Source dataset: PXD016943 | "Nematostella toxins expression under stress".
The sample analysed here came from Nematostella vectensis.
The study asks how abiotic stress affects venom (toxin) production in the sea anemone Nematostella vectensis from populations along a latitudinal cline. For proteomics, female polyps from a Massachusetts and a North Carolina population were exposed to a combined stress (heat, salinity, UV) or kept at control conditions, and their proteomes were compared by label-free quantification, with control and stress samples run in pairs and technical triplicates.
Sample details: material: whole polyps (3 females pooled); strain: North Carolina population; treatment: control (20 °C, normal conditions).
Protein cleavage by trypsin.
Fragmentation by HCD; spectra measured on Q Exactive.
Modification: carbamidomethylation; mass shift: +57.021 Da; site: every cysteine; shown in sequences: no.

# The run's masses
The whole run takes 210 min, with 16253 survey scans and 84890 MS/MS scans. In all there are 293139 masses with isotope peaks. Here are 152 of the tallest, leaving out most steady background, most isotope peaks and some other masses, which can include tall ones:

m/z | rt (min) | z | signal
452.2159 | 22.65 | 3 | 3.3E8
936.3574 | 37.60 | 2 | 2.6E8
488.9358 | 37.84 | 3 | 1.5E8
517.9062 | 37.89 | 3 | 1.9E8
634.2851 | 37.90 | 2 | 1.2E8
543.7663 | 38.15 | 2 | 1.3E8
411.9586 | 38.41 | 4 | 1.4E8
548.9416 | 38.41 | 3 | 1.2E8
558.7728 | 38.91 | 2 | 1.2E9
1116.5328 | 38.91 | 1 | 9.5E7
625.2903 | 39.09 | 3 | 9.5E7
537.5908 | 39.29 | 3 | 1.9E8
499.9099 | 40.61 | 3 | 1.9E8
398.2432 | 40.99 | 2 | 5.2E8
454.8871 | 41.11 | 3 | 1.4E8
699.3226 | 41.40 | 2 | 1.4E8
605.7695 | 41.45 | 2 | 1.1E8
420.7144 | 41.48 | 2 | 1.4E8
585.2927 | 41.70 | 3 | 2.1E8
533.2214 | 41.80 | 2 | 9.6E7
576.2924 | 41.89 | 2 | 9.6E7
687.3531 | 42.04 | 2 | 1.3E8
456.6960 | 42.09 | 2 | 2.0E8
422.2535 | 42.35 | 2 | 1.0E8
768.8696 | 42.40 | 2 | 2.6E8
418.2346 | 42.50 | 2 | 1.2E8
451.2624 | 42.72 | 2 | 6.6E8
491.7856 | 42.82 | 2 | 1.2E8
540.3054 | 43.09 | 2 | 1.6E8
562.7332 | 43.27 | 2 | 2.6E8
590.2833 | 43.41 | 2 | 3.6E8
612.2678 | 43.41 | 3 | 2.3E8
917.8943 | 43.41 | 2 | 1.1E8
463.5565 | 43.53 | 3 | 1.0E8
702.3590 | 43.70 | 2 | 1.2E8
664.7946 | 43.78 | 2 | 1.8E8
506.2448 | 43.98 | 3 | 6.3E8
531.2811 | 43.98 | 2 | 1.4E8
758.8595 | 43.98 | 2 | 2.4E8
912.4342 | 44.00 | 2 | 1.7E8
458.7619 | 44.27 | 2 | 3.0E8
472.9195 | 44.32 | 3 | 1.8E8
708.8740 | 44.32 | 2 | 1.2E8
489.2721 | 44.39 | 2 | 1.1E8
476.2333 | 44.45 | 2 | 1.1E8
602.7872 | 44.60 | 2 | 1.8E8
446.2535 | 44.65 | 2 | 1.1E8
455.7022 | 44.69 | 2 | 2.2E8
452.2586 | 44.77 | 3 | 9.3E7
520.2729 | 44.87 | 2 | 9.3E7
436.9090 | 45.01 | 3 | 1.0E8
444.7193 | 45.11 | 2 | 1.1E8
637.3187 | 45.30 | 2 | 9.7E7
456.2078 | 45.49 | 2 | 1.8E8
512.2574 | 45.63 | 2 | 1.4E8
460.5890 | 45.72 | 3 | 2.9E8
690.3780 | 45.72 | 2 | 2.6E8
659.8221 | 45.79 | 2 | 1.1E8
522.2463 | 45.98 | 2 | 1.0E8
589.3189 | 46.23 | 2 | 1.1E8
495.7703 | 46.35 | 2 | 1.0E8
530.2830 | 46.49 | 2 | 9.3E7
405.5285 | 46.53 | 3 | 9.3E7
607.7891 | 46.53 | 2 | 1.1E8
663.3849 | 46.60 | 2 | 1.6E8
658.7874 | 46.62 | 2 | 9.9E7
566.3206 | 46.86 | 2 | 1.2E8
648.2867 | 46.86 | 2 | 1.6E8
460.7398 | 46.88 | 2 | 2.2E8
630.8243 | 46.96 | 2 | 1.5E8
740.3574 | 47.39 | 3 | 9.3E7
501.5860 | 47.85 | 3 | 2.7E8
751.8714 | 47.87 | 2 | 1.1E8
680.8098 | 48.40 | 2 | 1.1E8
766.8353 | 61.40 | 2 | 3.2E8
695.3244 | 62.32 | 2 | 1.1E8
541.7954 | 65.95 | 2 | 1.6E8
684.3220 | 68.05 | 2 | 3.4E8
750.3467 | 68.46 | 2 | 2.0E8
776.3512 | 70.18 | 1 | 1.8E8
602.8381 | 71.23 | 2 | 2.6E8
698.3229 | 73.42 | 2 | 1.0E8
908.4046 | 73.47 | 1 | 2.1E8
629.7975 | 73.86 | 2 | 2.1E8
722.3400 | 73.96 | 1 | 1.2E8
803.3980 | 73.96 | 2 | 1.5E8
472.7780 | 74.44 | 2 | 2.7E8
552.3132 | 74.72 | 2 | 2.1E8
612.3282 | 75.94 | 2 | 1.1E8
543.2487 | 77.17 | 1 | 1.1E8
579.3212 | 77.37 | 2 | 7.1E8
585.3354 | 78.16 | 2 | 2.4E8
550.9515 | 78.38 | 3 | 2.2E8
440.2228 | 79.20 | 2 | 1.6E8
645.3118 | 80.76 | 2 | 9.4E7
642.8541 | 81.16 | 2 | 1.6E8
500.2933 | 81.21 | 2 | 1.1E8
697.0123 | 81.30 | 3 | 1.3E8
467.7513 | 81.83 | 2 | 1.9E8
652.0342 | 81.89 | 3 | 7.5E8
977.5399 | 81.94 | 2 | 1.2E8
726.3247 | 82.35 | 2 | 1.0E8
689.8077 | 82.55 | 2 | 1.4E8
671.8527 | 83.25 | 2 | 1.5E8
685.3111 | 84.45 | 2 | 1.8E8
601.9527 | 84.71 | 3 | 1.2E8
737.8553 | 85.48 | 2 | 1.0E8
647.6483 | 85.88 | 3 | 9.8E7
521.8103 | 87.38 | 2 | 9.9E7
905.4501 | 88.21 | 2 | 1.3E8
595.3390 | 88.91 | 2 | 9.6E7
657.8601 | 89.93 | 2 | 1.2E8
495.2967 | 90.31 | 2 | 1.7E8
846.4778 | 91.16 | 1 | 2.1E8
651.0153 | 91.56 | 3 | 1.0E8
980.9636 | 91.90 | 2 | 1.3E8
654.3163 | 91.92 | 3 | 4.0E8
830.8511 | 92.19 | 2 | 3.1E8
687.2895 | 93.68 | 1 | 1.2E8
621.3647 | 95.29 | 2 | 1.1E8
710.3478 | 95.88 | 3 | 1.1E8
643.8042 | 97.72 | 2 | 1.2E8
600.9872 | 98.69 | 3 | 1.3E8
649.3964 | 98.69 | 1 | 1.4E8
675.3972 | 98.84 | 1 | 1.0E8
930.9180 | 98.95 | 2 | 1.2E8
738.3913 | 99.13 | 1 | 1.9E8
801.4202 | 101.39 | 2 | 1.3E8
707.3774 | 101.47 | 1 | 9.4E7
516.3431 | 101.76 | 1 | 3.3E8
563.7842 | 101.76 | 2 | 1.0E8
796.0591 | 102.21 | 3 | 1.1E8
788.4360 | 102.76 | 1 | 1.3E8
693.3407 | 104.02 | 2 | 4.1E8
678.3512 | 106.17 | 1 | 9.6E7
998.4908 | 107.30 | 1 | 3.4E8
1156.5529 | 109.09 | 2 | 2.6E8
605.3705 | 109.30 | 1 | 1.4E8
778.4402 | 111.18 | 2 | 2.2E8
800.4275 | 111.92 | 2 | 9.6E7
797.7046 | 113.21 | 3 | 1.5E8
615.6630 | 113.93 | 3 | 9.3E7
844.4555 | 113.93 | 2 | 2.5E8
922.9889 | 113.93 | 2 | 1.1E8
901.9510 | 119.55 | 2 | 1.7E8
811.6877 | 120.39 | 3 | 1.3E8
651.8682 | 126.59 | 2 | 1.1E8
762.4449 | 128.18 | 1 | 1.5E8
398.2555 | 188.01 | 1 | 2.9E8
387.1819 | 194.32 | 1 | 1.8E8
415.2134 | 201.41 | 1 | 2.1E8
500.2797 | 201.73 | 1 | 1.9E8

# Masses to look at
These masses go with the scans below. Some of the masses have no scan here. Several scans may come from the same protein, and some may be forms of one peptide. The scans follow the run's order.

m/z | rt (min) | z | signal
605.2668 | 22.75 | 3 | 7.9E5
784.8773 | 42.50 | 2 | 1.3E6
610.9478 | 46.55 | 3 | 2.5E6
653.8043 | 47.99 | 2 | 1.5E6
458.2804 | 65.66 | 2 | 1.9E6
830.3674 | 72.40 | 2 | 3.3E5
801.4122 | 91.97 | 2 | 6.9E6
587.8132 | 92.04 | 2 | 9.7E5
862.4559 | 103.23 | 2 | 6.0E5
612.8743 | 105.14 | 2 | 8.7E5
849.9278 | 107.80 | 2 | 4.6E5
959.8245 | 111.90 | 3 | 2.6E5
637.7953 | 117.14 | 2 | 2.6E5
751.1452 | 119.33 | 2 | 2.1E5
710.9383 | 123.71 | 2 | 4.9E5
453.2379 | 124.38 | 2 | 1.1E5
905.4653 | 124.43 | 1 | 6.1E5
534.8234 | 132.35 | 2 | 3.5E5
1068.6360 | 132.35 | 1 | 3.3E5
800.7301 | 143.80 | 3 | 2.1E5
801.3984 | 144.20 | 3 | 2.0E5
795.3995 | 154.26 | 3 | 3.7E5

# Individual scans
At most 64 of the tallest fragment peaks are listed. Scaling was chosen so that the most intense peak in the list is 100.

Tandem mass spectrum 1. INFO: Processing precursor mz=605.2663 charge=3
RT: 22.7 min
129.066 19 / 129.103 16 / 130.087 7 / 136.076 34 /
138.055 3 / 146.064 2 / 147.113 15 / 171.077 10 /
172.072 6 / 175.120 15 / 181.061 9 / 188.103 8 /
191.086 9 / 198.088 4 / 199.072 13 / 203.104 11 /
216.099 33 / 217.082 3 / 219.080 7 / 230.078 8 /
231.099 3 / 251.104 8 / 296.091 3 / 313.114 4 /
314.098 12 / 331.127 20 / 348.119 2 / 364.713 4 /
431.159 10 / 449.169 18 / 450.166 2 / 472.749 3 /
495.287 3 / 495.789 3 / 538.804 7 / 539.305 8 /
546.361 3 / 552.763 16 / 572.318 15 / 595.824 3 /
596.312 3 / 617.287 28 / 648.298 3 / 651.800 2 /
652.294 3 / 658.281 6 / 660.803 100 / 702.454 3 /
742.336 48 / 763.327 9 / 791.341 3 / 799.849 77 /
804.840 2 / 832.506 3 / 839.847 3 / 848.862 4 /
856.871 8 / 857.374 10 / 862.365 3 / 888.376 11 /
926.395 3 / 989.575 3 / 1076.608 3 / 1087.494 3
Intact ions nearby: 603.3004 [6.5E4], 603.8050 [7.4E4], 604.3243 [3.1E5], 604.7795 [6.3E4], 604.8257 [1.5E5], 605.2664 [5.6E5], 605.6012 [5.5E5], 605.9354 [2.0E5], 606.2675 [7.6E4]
Fragment assignments: 136.076 imm Y | 175.120 y1 | 188.103 a2 | 198.088 b2-H2O | 199.072 b2-NH3 | 216.099 b2 | 217.082 int. SE | 230.078 int. ND | 251.104 int. YS | 313.114 b3-H2O | 314.098 b3-NH3 | 331.127 b3 | 364.713 y6^2 | 472.749 y8^2 | 552.763 y9^2 | 572.318 y5 | 617.287 y10^2 | 651.800 y11-H2O^2 | 652.294 y11-NH3^2 | 660.803 y11^2 | 742.336 y12^2 | 791.341 y13-NH3^2 | 799.849 y13^2 | 856.871 y14^2 | 857.374 y14^2+i | 1087.494 y9-NH3
Top candidate: TNDYSECSERPAQTR, probability 99%
Source protein: Vitellogenin domain-containing protein (NEMVEDRAFT_v1g221451, A7T2L9)

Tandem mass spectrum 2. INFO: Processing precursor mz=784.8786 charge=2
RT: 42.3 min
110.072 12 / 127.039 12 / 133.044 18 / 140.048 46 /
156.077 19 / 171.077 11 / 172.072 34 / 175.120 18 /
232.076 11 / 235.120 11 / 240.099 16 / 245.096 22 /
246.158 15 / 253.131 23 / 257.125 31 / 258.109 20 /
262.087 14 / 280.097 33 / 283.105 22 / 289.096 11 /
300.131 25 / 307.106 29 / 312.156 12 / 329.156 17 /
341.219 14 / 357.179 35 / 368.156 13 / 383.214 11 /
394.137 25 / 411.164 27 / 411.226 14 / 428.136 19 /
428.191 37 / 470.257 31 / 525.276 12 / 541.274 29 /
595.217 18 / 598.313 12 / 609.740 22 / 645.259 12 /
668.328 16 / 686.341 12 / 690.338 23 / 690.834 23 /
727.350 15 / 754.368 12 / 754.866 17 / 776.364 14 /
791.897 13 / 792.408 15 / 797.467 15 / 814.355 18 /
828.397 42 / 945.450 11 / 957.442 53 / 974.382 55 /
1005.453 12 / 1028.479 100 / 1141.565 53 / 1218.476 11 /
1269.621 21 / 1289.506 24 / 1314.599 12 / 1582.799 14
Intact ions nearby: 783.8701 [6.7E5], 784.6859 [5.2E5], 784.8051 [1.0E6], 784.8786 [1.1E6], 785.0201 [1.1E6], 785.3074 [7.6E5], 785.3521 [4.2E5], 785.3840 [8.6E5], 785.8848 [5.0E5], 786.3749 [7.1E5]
Fragment assignments: none
Top candidate: no reliable match

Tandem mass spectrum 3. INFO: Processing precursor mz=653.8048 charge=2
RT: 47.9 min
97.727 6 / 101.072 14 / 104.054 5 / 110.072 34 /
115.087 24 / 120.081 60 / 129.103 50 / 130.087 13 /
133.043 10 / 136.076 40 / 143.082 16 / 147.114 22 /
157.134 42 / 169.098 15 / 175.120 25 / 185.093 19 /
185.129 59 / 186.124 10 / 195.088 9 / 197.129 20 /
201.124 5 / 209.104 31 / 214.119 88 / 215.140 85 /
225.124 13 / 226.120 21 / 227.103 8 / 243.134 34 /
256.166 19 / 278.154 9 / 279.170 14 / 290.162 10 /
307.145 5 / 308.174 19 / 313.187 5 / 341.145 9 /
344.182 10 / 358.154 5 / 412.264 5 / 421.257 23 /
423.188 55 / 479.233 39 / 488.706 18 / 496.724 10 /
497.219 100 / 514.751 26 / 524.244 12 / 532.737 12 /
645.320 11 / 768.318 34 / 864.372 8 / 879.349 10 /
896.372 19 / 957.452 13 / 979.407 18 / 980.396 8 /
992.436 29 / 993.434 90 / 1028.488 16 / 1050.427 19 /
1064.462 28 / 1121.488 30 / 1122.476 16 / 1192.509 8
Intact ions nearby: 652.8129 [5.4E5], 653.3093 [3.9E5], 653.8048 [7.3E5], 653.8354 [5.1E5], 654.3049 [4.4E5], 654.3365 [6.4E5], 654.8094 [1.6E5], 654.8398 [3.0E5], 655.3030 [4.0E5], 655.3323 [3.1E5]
Fragment assignments: 101.072 imm Q | 120.081 imm F | 175.120 y1 | 215.140 a2 | 225.124 b2-H2O | 243.134 b2 | 341.145 int. PQD | 488.706 y8-NH3^2 | 497.219 y8^2 | 524.244 y4 | 532.737 y9^2 | 768.318 y6 | 879.349 y7-NH3 | 896.372 y7 | 993.434 y8 | 1064.462 y9
Top candidate: EIAPQDESFDR, probability 99%
Source protein: Glycine--tRNA ligase (NEMVEDRAFT_v1g162025, A7RRU7)

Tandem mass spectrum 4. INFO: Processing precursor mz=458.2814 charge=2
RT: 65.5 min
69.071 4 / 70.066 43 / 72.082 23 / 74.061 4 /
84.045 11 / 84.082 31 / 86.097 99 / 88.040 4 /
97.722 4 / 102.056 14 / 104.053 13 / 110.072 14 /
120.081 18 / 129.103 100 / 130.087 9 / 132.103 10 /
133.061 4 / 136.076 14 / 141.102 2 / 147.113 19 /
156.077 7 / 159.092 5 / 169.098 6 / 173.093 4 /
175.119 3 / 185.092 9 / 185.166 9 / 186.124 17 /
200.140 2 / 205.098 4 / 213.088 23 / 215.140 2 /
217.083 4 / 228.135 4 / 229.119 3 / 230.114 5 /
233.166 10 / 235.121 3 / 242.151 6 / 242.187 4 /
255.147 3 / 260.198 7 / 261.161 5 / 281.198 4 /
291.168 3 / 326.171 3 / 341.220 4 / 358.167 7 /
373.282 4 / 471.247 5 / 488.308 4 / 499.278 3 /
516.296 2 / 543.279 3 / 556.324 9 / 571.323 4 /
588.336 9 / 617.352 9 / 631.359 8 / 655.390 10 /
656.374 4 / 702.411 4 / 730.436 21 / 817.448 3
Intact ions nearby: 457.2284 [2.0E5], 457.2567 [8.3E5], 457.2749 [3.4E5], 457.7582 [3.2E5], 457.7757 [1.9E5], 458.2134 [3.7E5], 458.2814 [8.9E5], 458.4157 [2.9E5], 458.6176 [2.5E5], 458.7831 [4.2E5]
Fragment assignments: 84.045 imm E-H2O | 84.082 imm K-NH3 | 86.097 imm L/I | 88.040 imm D | 102.056 imm E | 129.103 y1-H2O | 130.087 y1-NH3 | 147.113 y1 | 169.098 b2-NH3 | 186.124 b2 | 242.187 y2-H2O | 260.198 y2 | 281.198 b3-H2O | 373.282 y3 | 471.247 int. LEDL | 488.308 y4 | 543.279 b5 | 617.352 y5 | 730.436 y6
Top candidate: GKLEDLLK, probability 99%
Source protein: Glycine--tRNA ligase (NEMVEDRAFT_v1g162025, A7RRU7)

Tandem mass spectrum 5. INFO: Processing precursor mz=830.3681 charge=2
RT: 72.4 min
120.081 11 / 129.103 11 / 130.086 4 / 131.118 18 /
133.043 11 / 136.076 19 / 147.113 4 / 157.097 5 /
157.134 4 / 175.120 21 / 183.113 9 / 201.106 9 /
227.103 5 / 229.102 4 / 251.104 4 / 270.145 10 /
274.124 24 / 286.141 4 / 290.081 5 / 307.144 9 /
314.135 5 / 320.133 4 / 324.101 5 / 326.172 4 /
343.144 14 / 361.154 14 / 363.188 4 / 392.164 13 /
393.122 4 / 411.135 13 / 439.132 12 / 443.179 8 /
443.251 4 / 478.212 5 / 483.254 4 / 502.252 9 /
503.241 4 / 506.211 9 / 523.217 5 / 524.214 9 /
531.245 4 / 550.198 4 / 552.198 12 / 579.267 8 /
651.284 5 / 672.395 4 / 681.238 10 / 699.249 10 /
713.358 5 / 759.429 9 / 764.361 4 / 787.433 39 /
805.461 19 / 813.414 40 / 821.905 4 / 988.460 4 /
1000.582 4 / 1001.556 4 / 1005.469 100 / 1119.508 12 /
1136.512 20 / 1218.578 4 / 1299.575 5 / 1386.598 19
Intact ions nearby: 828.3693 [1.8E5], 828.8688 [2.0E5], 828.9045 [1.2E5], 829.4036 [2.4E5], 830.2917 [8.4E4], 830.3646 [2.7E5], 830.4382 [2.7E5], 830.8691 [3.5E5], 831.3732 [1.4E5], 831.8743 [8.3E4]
Fragment assignments: 129.103 y1-H2O | 130.086 y1-NH3 | 133.043 imm C(cam) | 136.076 imm Y | 147.113 y1 | 201.106 int. MP-CO | 229.102 int. MP | 251.104 int. SY | 274.124 b2 | 290.081 int. EC | 307.144 y2 | 343.144 b3-H2O | 361.154 b3 | 392.164 int. YMP | 393.122 int. CSY-H2O | 411.135 int. CSY | 483.254 int. PGSIQ | 503.241 y9^2 | 506.211 b4-H2O | 523.217 y4 | 524.214 b4 | 651.284 y5 | 764.361 y6 | 1005.469 y9 | 1119.508 b10-H2O | 1136.512 y10 | 1299.575 y11 | 1386.598 y12
Top candidate: LCSYMPGSIQSECK, probability 99%
Source protein: Prosaposin (NEMVEDRAFT_v1g233046, A7SDD7)

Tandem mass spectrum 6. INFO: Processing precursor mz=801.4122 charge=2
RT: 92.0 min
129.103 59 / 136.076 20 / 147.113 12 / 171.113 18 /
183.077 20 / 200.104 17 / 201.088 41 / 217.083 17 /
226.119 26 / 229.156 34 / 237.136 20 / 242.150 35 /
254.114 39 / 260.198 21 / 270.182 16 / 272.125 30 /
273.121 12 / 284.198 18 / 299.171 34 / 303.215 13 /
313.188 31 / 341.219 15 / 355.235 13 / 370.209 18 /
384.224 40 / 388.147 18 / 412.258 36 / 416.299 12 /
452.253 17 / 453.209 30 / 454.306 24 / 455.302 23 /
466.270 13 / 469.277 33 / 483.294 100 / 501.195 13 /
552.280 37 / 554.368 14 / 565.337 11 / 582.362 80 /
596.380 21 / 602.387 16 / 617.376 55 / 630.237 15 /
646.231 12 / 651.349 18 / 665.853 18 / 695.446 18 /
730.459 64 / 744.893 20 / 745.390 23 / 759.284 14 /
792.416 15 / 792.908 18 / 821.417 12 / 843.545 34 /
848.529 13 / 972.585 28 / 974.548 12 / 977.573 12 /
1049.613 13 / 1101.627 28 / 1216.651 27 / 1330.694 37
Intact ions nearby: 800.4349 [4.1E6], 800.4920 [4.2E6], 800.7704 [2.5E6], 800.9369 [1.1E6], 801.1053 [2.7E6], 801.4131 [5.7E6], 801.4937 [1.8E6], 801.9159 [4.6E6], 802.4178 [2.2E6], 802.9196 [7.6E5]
Fragment assignments: 129.103 y1-H2O | 147.113 y1 | 183.077 b2-H2O | 201.088 b2 | 254.114 b3-H2O | 272.125 b3 | 273.121 int. SAN | 303.215 y2 | 388.147 int. SAND | 416.299 y3 | 501.195 b5 | 617.376 y5 | 630.237 b6 | 665.853 y11^2 | 730.459 y6 | 744.893 y13^2 | 745.390 y13^2+i | 759.284 b7 | 792.416 precursor-H2O^2 | 792.908 precursor-NH3^2 | 843.545 y7 | 972.585 y8 | 1101.627 y9 | 1216.651 y10 | 1330.694 y11
Top candidate: [+42.0106]-ASANDEEILSNLRK, probability 99%
Source protein: Glycine--tRNA ligase (NEMVEDRAFT_v1g162025, A7RRU7)
Likely interfering peptide: SEVHVVSTPTKDAAEFVTIQLK (3+), giving 217.083 b2 | 260.198 y2 | 453.209 b4 | 552.280 b5 | 602.387 y5 | 651.349 b6 | 848.529 y7 | 977.573 y8

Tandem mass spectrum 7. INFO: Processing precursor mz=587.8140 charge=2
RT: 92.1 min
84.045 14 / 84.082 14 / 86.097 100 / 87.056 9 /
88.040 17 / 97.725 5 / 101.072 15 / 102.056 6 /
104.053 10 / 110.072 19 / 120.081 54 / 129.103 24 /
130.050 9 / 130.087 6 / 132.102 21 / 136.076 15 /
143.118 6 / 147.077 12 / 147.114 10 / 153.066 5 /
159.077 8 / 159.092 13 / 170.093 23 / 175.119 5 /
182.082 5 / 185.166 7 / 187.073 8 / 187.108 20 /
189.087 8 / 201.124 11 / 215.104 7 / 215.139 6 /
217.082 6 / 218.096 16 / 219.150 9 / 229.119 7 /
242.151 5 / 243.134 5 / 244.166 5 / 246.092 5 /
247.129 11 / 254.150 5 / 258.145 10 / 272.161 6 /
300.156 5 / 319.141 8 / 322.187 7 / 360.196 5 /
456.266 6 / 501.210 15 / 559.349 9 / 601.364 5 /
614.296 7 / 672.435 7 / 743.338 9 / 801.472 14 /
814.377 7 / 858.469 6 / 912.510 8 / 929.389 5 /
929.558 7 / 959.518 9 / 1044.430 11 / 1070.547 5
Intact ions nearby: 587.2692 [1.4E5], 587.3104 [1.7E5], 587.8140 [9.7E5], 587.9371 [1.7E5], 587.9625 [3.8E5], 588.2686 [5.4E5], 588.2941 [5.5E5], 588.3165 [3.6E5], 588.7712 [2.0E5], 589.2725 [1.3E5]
Fragment assignments: 84.045 imm E-H2O | 84.082 imm K-NH3 | 86.097 imm L/I | 87.056 a1 | 101.072 imm Q | 102.056 imm E | 104.053 imm M | 129.103 y1-H2O | 130.087 y1-NH3 | 147.114 y1 | 218.096 a2 | 246.092 b2 | 300.156 int. ELG | 456.266 y8-H2O^2 | 559.349 y5 | 672.435 y6 | 801.472 y7 | 912.510 y8-NH3
Top candidate: NMQELGELIK, probability 90%
Source protein: Glycine--tRNA ligase (NEMVEDRAFT_v1g162025, A7RRU7)

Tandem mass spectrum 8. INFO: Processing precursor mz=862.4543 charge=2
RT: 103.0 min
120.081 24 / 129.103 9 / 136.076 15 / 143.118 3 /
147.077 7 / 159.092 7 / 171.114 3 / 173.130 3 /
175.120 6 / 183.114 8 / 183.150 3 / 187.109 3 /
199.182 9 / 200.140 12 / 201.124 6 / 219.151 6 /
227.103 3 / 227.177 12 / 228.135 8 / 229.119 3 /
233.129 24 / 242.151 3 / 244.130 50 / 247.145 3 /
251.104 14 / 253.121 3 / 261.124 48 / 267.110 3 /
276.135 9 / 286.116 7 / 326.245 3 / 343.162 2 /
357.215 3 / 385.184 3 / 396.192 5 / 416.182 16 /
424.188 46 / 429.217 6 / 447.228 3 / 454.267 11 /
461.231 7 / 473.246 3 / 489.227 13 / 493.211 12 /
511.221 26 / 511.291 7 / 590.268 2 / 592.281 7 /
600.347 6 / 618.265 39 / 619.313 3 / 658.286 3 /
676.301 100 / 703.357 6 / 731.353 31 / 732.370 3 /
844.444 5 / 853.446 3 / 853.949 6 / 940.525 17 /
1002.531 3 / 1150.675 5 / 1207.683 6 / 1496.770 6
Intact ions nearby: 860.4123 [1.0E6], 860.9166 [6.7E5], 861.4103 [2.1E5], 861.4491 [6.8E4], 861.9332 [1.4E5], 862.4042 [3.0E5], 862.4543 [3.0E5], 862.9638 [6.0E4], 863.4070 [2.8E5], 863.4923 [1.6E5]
Fragment assignments: 175.120 y1 | 200.140 a2 | 228.135 b2 | 343.162 b3 | 853.446 precursor-H2O^2 | 853.949 precursor-NH3^2 | 940.525 y8 | 1207.683 y11 | 1496.770 y14
Top candidate: QVDSSGPLPDILQQAR, probability 90%
Source protein: Peptidase S1 domain-containing protein (NEMVEDRAFT_v1g140545, A7T0K9)

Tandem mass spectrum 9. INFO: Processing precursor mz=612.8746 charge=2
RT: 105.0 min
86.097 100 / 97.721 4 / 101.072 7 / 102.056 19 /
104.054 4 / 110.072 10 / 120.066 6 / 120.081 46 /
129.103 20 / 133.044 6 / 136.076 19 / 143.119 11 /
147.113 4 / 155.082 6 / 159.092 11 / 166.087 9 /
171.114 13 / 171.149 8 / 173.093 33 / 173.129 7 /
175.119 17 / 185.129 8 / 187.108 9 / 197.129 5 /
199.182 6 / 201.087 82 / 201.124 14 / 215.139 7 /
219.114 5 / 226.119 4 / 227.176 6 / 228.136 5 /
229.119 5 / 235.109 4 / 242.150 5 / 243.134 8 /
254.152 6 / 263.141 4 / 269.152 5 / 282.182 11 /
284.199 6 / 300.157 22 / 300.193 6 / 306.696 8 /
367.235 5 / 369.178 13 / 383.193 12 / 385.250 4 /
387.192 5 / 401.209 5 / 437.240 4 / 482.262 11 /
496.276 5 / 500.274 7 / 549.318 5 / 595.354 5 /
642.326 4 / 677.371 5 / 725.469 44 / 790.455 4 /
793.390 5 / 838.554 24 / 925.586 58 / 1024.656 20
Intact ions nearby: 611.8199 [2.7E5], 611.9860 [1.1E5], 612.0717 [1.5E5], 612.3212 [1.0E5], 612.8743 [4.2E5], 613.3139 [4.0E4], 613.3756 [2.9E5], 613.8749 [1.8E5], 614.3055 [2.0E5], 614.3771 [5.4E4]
Fragment assignments: 86.097 imm L/I | 101.072 imm Q | 102.056 imm E | 173.093 a2 | 173.129 int. SL-CO | 175.119 y1 | 187.108 int. VS | 199.182 int. LL-CO | 201.087 b2 | 201.124 int. SL | 226.119 int. PQ | 227.176 int. LL | 229.119 int. EV | 242.150 int. QL | 282.182 int. VSL-H2O | 300.157 b3 | 300.193 int. VSL | 306.696 y5^2 | 369.178 b4-H2O | 387.192 b4 | 482.262 b5-H2O | 500.274 b5 | 725.469 y6 | 838.554 y7 | 925.586 y8 | 1024.656 y9
Top candidate: AEVSLLPQLVR, probability 99%
Source protein: Glycine--tRNA ligase (NEMVEDRAFT_v1g162025, A7RRU7)

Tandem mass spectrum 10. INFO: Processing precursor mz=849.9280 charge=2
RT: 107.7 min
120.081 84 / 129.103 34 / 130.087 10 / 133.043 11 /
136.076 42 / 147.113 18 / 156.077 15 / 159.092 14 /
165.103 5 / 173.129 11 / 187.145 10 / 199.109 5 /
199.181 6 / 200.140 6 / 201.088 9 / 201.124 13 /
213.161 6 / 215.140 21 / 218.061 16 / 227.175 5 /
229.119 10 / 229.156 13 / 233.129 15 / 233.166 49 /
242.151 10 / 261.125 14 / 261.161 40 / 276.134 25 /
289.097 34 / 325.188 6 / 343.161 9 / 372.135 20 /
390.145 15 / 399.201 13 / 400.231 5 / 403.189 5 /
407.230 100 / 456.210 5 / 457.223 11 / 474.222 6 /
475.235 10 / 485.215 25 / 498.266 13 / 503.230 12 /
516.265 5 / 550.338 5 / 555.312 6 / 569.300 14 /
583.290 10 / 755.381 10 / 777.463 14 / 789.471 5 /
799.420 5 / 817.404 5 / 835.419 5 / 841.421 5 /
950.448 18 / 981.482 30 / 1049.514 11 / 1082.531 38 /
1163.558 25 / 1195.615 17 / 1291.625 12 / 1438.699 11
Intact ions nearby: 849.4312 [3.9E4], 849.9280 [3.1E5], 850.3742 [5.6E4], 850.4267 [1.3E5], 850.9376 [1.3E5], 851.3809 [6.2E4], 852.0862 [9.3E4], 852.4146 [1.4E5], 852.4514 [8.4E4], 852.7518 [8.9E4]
Fragment assignments: 120.081 imm F | 129.103 y1-H2O | 130.087 y1-NH3 | 136.076 imm Y | 147.113 y1 | 233.129 int. PY-CO | 233.166 a2 | 261.125 int. PY | 261.161 b2 | 276.134 int. FQ | 407.230 y3 | 817.404 y7-H2O | 835.419 y7 | 841.421 precursor-NH3^2 | 950.448 y8 | 1049.514 y9 | 1163.558 y10 | 1291.625 y11 | 1438.699 y12
Top candidate: IFFQNVDEDAIPYK, probability 99%
Source protein: EGF-like domain-containing protein (NEMVEDRAFT_v1g197168, A7RHD9)

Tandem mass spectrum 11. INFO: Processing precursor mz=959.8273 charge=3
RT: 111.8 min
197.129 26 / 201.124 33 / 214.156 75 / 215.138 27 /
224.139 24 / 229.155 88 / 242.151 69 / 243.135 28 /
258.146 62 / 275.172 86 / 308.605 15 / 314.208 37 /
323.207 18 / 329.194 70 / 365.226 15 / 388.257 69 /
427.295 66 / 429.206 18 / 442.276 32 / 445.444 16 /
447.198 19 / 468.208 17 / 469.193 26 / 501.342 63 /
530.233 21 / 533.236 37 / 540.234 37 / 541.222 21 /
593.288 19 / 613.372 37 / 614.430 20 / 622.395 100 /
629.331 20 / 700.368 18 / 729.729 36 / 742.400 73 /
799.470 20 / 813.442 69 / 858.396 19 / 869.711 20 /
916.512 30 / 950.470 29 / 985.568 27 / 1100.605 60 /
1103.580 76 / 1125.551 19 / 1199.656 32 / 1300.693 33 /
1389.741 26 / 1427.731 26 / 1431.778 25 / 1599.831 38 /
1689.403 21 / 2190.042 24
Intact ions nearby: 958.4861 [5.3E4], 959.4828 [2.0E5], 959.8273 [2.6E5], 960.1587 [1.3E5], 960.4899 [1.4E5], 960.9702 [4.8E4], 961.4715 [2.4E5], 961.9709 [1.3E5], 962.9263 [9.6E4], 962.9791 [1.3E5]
Fragment assignments: 214.156 a2 | 224.139 b2-H2O | 242.151 b2 | 258.146 y2-NH3 | 275.172 y2 | 388.257 y3 | 468.208 b4-H2O | 469.193 b4-NH3 | 501.342 y4 | 540.234 b5-NH3 | 614.430 y5 | 985.568 y8 | 1100.605 y9 | 1199.656 y10 | 1300.693 y11 | 1431.778 y12 | 2190.042 y19-NH3
Top candidate: QLEDALNEKGEFAMTVDDQQLLIQK picked at isotope +1, probability 90%
Source protein: Glycine--tRNA ligase (NEMVEDRAFT_v1g162025, A7RRU7)

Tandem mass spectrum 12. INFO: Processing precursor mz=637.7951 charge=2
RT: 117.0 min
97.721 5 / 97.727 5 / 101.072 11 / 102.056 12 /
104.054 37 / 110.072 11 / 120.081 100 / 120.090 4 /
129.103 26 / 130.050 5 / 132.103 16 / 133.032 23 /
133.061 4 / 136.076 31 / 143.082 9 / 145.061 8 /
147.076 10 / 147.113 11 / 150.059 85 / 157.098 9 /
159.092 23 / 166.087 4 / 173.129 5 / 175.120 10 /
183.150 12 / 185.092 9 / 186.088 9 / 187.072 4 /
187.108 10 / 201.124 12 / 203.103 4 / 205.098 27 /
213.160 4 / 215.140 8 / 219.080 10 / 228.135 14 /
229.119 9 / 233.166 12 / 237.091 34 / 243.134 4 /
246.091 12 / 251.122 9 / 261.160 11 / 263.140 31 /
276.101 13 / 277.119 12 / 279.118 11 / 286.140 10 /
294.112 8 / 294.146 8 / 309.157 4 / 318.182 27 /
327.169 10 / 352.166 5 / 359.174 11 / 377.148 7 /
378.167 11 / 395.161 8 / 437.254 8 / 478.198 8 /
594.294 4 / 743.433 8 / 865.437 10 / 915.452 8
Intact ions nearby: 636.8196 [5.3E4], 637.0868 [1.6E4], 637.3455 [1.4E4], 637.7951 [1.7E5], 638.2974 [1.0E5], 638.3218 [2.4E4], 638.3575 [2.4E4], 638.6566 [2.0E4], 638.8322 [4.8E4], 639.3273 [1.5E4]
Fragment assignments: 101.072 imm Q | 102.056 imm E | 104.054 imm M | 120.081 imm F | 145.061 int. GS | 150.059 y1 | 185.092 int. TT-H2O | 186.088 int. GQ | 187.072 int. EG | 203.103 int. TT | 205.098 b2 | 219.080 y2-H2O | 233.166 int. LF-CO | 237.091 y2 | 261.160 int. LF | 276.101 y3-H2O | 277.119 int. FE | 294.112 y3 | 318.182 b3 | 377.148 y4-H2O | 395.161 y4 | 478.198 y5-H2O | 594.294 b5
Top candidate: FGLFEGQTTGSM, probability 99%
Source protein: Glycine--tRNA ligase (NEMVEDRAFT_v1g162025, A7RRU7)

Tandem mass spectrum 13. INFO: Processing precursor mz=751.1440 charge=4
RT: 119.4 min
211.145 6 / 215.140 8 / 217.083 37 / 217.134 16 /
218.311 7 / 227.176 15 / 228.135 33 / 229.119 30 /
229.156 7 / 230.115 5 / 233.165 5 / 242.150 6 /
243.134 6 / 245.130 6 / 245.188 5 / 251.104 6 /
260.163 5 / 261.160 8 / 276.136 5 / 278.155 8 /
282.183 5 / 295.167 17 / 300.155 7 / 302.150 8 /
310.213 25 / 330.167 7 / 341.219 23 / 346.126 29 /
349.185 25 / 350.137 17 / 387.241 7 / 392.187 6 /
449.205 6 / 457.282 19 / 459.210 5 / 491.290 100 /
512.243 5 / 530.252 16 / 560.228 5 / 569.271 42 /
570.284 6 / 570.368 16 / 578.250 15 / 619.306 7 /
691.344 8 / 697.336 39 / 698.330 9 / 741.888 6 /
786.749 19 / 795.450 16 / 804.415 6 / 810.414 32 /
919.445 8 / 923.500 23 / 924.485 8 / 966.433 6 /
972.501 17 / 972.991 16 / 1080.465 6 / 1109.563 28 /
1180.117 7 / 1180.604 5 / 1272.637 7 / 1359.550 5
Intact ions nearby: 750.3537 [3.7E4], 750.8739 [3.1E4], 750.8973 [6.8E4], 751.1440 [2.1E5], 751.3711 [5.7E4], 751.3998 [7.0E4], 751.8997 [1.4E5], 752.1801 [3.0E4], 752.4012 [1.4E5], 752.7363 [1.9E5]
Fragment assignments: 217.083 b2 | 346.126 b3 | 459.210 b4 | 512.243 b5-H2O | 530.252 b5 | 786.749 y21^3 | 795.450 y7 | 924.485 y8 | 972.501 y17^2
Top candidate: TDEIAIPFGITVDFDTVNKEPHTATLR picked at isotope +1, probability 50%; TDEIAIPFGITVDFDTVN[+0.9840]KEPHTATLR, probability 35%
Source protein: Glycine--tRNA ligase (NEMVEDRAFT_v1g162025, A7RRU7)

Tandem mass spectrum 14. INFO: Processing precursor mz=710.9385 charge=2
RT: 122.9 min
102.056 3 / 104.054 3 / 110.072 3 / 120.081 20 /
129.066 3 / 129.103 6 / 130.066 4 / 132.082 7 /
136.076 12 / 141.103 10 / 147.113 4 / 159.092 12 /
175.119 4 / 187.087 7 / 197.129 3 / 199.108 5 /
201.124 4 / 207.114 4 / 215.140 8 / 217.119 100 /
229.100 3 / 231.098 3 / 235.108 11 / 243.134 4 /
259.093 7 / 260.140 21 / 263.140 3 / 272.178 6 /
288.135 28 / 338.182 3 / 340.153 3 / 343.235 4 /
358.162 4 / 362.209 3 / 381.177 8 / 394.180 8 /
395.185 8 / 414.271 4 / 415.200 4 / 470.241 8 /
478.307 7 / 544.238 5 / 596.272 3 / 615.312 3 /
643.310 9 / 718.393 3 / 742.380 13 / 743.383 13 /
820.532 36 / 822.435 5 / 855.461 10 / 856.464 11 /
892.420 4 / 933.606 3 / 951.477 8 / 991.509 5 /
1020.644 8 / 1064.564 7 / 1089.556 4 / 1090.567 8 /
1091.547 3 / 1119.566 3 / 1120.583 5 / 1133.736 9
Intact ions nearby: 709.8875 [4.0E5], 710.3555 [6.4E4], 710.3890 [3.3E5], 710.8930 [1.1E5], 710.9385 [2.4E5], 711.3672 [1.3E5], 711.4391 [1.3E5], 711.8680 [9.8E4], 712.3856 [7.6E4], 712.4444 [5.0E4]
Fragment assignments: 129.103 y1-H2O | 147.113 y1 | 159.092 imm W | 260.140 a2 | 288.135 b2 | 343.235 y3 | 414.271 y4 | 470.241 b4-H2O | 478.307 int. PPVIA | 820.532 y8 | 1020.644 y10 | 1133.736 y11
Top candidate: TWLSLPPVIAPVK, probability 99%
Source protein: Glycine--tRNA ligase (NEMVEDRAFT_v1g162025, A7RRU7)

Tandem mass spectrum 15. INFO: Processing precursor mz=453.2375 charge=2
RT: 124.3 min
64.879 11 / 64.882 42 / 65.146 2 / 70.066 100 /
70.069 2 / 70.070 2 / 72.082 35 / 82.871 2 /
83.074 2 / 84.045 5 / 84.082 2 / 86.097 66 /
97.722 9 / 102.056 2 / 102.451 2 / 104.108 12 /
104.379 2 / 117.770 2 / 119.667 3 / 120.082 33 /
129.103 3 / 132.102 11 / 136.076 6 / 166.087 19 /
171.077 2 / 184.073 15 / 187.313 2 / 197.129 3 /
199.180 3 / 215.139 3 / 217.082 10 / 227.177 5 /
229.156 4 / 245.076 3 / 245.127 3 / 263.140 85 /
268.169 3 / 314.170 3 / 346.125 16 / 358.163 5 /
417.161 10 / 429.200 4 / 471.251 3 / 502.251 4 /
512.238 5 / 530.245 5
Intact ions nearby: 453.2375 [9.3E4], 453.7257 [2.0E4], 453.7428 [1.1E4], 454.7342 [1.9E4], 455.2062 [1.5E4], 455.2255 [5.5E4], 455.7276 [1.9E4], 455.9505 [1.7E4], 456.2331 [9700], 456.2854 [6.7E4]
Fragment assignments: 70.066 imm P | 84.045 imm E-H2O | 86.097 imm L/I | 102.056 imm E | 120.082 imm F | 166.087 y1 | 217.082 b2 | 245.076 int. DE | 245.127 y2-H2O | 263.140 y2 | 314.170 int. EIA | 346.125 b3 | 358.163 int. DEI | 429.200 int. DEIA | 502.251 a5 | 512.238 b5-H2O | 530.245 b5
Top candidate: TDEIAIPF, probability 95%
Source protein: Glycine--tRNA ligase (NEMVEDRAFT_v1g162025, A7RRU7)

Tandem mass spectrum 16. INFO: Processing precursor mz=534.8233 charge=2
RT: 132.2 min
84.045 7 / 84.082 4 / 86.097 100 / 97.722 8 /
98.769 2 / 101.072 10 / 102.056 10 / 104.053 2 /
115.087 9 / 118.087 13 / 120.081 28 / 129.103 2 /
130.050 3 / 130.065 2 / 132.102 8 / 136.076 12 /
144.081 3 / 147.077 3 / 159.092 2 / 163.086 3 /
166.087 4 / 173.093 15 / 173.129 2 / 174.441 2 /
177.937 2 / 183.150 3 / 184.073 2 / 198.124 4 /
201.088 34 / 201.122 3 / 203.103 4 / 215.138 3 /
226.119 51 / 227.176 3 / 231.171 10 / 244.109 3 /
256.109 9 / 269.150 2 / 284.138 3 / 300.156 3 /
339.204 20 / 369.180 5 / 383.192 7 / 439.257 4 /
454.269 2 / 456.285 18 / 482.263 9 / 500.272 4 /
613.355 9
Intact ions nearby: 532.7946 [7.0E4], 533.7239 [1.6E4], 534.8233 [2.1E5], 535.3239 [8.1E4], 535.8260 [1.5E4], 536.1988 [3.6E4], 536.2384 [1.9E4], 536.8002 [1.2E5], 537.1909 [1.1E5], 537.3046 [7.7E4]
Relative to scan 9, this peptide measures about 156.10 Da lighter. Recurring here: scan 9's b2, b3 and b5.
Fragment assignments: 84.045 imm E-H2O | 86.097 imm L/I | 101.072 imm Q | 102.056 imm E | 118.087 y1 | 173.093 a2 | 173.129 int. SL-CO | 198.124 int. PQ-CO | 201.088 b2 | 201.122 int. SL | 226.119 int. PQ | 227.176 int. LL | 231.171 y2 | 300.156 b3 | 339.204 int. LPQ | 369.180 b4-H2O | 439.257 y4-NH3 | 456.285 y4 | 482.263 b5-H2O | 500.272 b5 | 613.355 b6
Top candidate: AEVSLLPQLV, probability 99%
Source protein: Glycine--tRNA ligase (NEMVEDRAFT_v1g162025, A7RRU7)

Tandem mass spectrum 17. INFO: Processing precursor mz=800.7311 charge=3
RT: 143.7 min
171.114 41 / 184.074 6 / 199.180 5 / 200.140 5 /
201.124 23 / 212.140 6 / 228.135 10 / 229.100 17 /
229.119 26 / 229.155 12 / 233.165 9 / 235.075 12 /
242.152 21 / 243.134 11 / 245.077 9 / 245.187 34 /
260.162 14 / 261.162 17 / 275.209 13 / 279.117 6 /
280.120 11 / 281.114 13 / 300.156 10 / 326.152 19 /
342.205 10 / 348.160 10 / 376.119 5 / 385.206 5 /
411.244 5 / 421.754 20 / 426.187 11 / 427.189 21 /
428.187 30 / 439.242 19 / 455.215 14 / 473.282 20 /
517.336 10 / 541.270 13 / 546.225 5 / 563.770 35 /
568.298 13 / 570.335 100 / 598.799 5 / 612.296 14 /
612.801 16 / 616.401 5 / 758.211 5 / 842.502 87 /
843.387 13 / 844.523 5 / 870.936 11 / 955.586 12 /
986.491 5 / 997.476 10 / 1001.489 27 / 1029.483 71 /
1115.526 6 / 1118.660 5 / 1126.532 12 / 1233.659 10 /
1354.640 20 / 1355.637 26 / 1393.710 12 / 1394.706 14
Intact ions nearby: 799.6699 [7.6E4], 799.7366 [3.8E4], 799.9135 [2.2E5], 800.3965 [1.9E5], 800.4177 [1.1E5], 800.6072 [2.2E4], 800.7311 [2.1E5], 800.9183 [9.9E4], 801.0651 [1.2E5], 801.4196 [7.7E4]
Fragment assignments: 171.114 b2 | 275.209 y2 | 300.156 b3 | 342.205 int. VEI | 348.160 int. LSM[+15.9949] | 376.119 int. EDM | 421.754 y7^2 | 455.215 int. PEVE | 517.336 y4 | 546.225 b5 | 568.298 int. PEVEI | 616.401 y5 | 842.502 y7 | 870.936 y14^2 | 955.586 y8 | 1118.660 y9 | 1393.710 y11 | 1394.706 y11+i
Top candidate: GIEDMLSM[+15.9949]ICDYIPEVEIKK picked at isotope +1, probability 99%
Source protein: Prosaposin (NEMVEDRAFT_v1g233046, A7SDD7)

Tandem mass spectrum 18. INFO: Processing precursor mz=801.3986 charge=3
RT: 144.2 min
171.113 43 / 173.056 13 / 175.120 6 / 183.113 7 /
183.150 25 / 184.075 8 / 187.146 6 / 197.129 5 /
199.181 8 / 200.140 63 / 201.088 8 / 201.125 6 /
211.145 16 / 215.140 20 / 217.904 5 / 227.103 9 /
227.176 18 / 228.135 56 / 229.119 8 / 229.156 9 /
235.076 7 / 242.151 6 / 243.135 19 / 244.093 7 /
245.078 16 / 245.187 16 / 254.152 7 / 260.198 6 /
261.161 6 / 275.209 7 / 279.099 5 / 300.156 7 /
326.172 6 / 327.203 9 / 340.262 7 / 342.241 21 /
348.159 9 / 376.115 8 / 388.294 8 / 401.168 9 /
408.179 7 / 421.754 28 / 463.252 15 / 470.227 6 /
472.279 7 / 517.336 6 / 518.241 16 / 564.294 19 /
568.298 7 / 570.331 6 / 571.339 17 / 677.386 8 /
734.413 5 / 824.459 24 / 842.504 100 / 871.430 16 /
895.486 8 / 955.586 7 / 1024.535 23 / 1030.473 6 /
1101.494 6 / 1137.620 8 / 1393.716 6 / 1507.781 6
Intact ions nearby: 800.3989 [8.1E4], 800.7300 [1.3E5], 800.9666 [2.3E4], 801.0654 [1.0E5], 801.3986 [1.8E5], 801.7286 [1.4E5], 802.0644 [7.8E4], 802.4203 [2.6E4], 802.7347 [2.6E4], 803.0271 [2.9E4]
Fragment assignments: 171.113 b2 | 275.209 y2 | 300.156 b3 | 326.172 int. PEV | 348.159 int. LSM[+15.9949] | 388.294 y3 | 421.754 y7^2 | 517.336 y4 | 568.298 int. PEVEI | 842.504 y7 | 955.586 y8 | 1393.716 y11
Top candidate: GIEDMLSM[+15.9949]ICDYIPEVEIKK picked at isotope +3, probability 45%; GIEDM[+15.9949]LSMICDYIPEVEIKK picked at isotope +3, probability 45%
Source protein: Prosaposin (NEMVEDRAFT_v1g233046, A7SDD7)

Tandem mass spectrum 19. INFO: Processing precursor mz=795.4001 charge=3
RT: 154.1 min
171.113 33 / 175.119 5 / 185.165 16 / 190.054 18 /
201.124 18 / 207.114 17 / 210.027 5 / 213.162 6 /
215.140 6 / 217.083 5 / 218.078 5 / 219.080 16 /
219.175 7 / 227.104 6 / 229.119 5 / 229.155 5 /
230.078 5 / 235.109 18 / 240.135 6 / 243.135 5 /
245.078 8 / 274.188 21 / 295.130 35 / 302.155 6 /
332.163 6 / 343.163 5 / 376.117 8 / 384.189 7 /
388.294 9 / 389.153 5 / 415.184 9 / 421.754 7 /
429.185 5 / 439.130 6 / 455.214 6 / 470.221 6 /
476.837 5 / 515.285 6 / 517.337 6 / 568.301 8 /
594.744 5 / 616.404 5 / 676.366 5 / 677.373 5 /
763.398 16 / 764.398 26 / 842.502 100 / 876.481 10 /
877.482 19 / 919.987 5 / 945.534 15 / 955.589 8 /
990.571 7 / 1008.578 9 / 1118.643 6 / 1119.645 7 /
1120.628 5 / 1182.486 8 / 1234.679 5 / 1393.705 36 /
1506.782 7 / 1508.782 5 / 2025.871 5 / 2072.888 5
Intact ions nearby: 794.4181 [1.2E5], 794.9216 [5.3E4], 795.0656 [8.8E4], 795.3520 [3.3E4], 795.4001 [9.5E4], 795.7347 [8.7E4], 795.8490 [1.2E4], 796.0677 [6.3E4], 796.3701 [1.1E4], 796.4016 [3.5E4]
Fragment assignments: 171.113 b2 | 332.163 int. MLS | 376.117 int. EDM | 388.294 y3 | 389.153 int. ICD | 415.184 b4 | 421.754 y7^2 | 439.130 int. CDY | 455.214 int. PEVE | 517.337 y4 | 568.301 int. PEVEI | 616.404 y5 | 842.502 y7 | 955.589 y8 | 1118.643 y9 | 1119.645 y9+i | 1393.705 y11 | 1506.782 y12
Top candidate: GIEDMLSMICDYIPEVEIKK picked at isotope +1, probability 99%
Source protein: Prosaposin (NEMVEDRAFT_v1g233046, A7SDD7)

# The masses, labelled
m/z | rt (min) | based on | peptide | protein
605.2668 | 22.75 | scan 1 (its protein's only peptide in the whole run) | TNDYSECSERPAQTR | Vitellogenin domain-containing protein (A7T2L9) (rests on one peptide)
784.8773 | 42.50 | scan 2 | not assigned | -
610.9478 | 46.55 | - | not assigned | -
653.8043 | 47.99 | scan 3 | EIAPQDESFDR | Glycine--tRNA ligase (A7RRU7)
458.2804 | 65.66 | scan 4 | GKLEDLLK | Glycine--tRNA ligase (A7RRU7)
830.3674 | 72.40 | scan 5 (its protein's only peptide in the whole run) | LCSYMPGSIQSECK | Prosaposin (A7SDD7) (rests on one peptide)
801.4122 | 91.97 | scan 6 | [+42.0106]-ASANDEEILSNLRK | Glycine--tRNA ligase (A7RRU7)
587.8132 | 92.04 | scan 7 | NMQELGELIK | Glycine--tRNA ligase (A7RRU7)
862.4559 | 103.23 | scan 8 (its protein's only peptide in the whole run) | QVDSSGPLPDILQQAR | Peptidase S1 domain-containing protein (A7T0K9) (rests on one peptide)
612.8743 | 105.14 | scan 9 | AEVSLLPQLVR | Glycine--tRNA ligase (A7RRU7)
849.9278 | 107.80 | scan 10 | IFFQNVDEDAIPYK | EGF-like domain-containing protein (A7RHD9)
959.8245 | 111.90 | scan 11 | QLEDALNEKGEFAMTVDDQQLLIQK picked at isotope +1 | Glycine--tRNA ligase (A7RRU7)
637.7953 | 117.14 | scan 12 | FGLFEGQTTGSM | Glycine--tRNA ligase (A7RRU7)
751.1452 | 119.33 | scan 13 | TDEIAIPFGITVDFDTVNKEPHTATLR picked at isotope +1 (uncertain) | Glycine--tRNA ligase (A7RRU7)
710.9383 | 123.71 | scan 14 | TWLSLPPVIAPVK | Glycine--tRNA ligase (A7RRU7)
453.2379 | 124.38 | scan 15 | TDEIAIPF | Glycine--tRNA ligase (A7RRU7)
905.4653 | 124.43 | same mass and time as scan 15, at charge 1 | TDEIAIPF | Glycine--tRNA ligase (A7RRU7)
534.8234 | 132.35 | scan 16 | AEVSLLPQLV | Glycine--tRNA ligase (A7RRU7)
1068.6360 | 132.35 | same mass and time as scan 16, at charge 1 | AEVSLLPQLV | Glycine--tRNA ligase (A7RRU7)
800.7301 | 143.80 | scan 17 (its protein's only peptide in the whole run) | GIEDMLSM[+15.9949]ICDYIPEVEIKK picked at isotope +1 | Prosaposin (A7SDD7) (rests on one peptide)
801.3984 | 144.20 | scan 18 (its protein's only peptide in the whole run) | GIEDMLSM[+15.9949]ICDYIPEVEIKK picked at isotope +3 (site uncertain) | Prosaposin (A7SDD7) (rests on one peptide)
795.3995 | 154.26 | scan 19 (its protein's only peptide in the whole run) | GIEDMLSMICDYIPEVEIKK picked at isotope +1 | Prosaposin (A7SDD7) (rests on one peptide)

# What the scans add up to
- Scans 3, 4, 6, 7, 9, 11, 12, 13, 14, 15 and 16: 11 peptides of Glycine--tRNA ligase (NEMVEDRAFT_v1g162025, A7RRU7). These scans cover residues 2-15, 57-75, 196-205, 475-499, 550-562, 608-634, 644-654 and 670-681 of its 681 residues.
- Scans 5, 17, 18 and 19: 2 peptides of Prosaposin (NEMVEDRAFT_v1g233046, A7SDD7). These scans cover residues 229-242 and 318-337 of its 373 residues.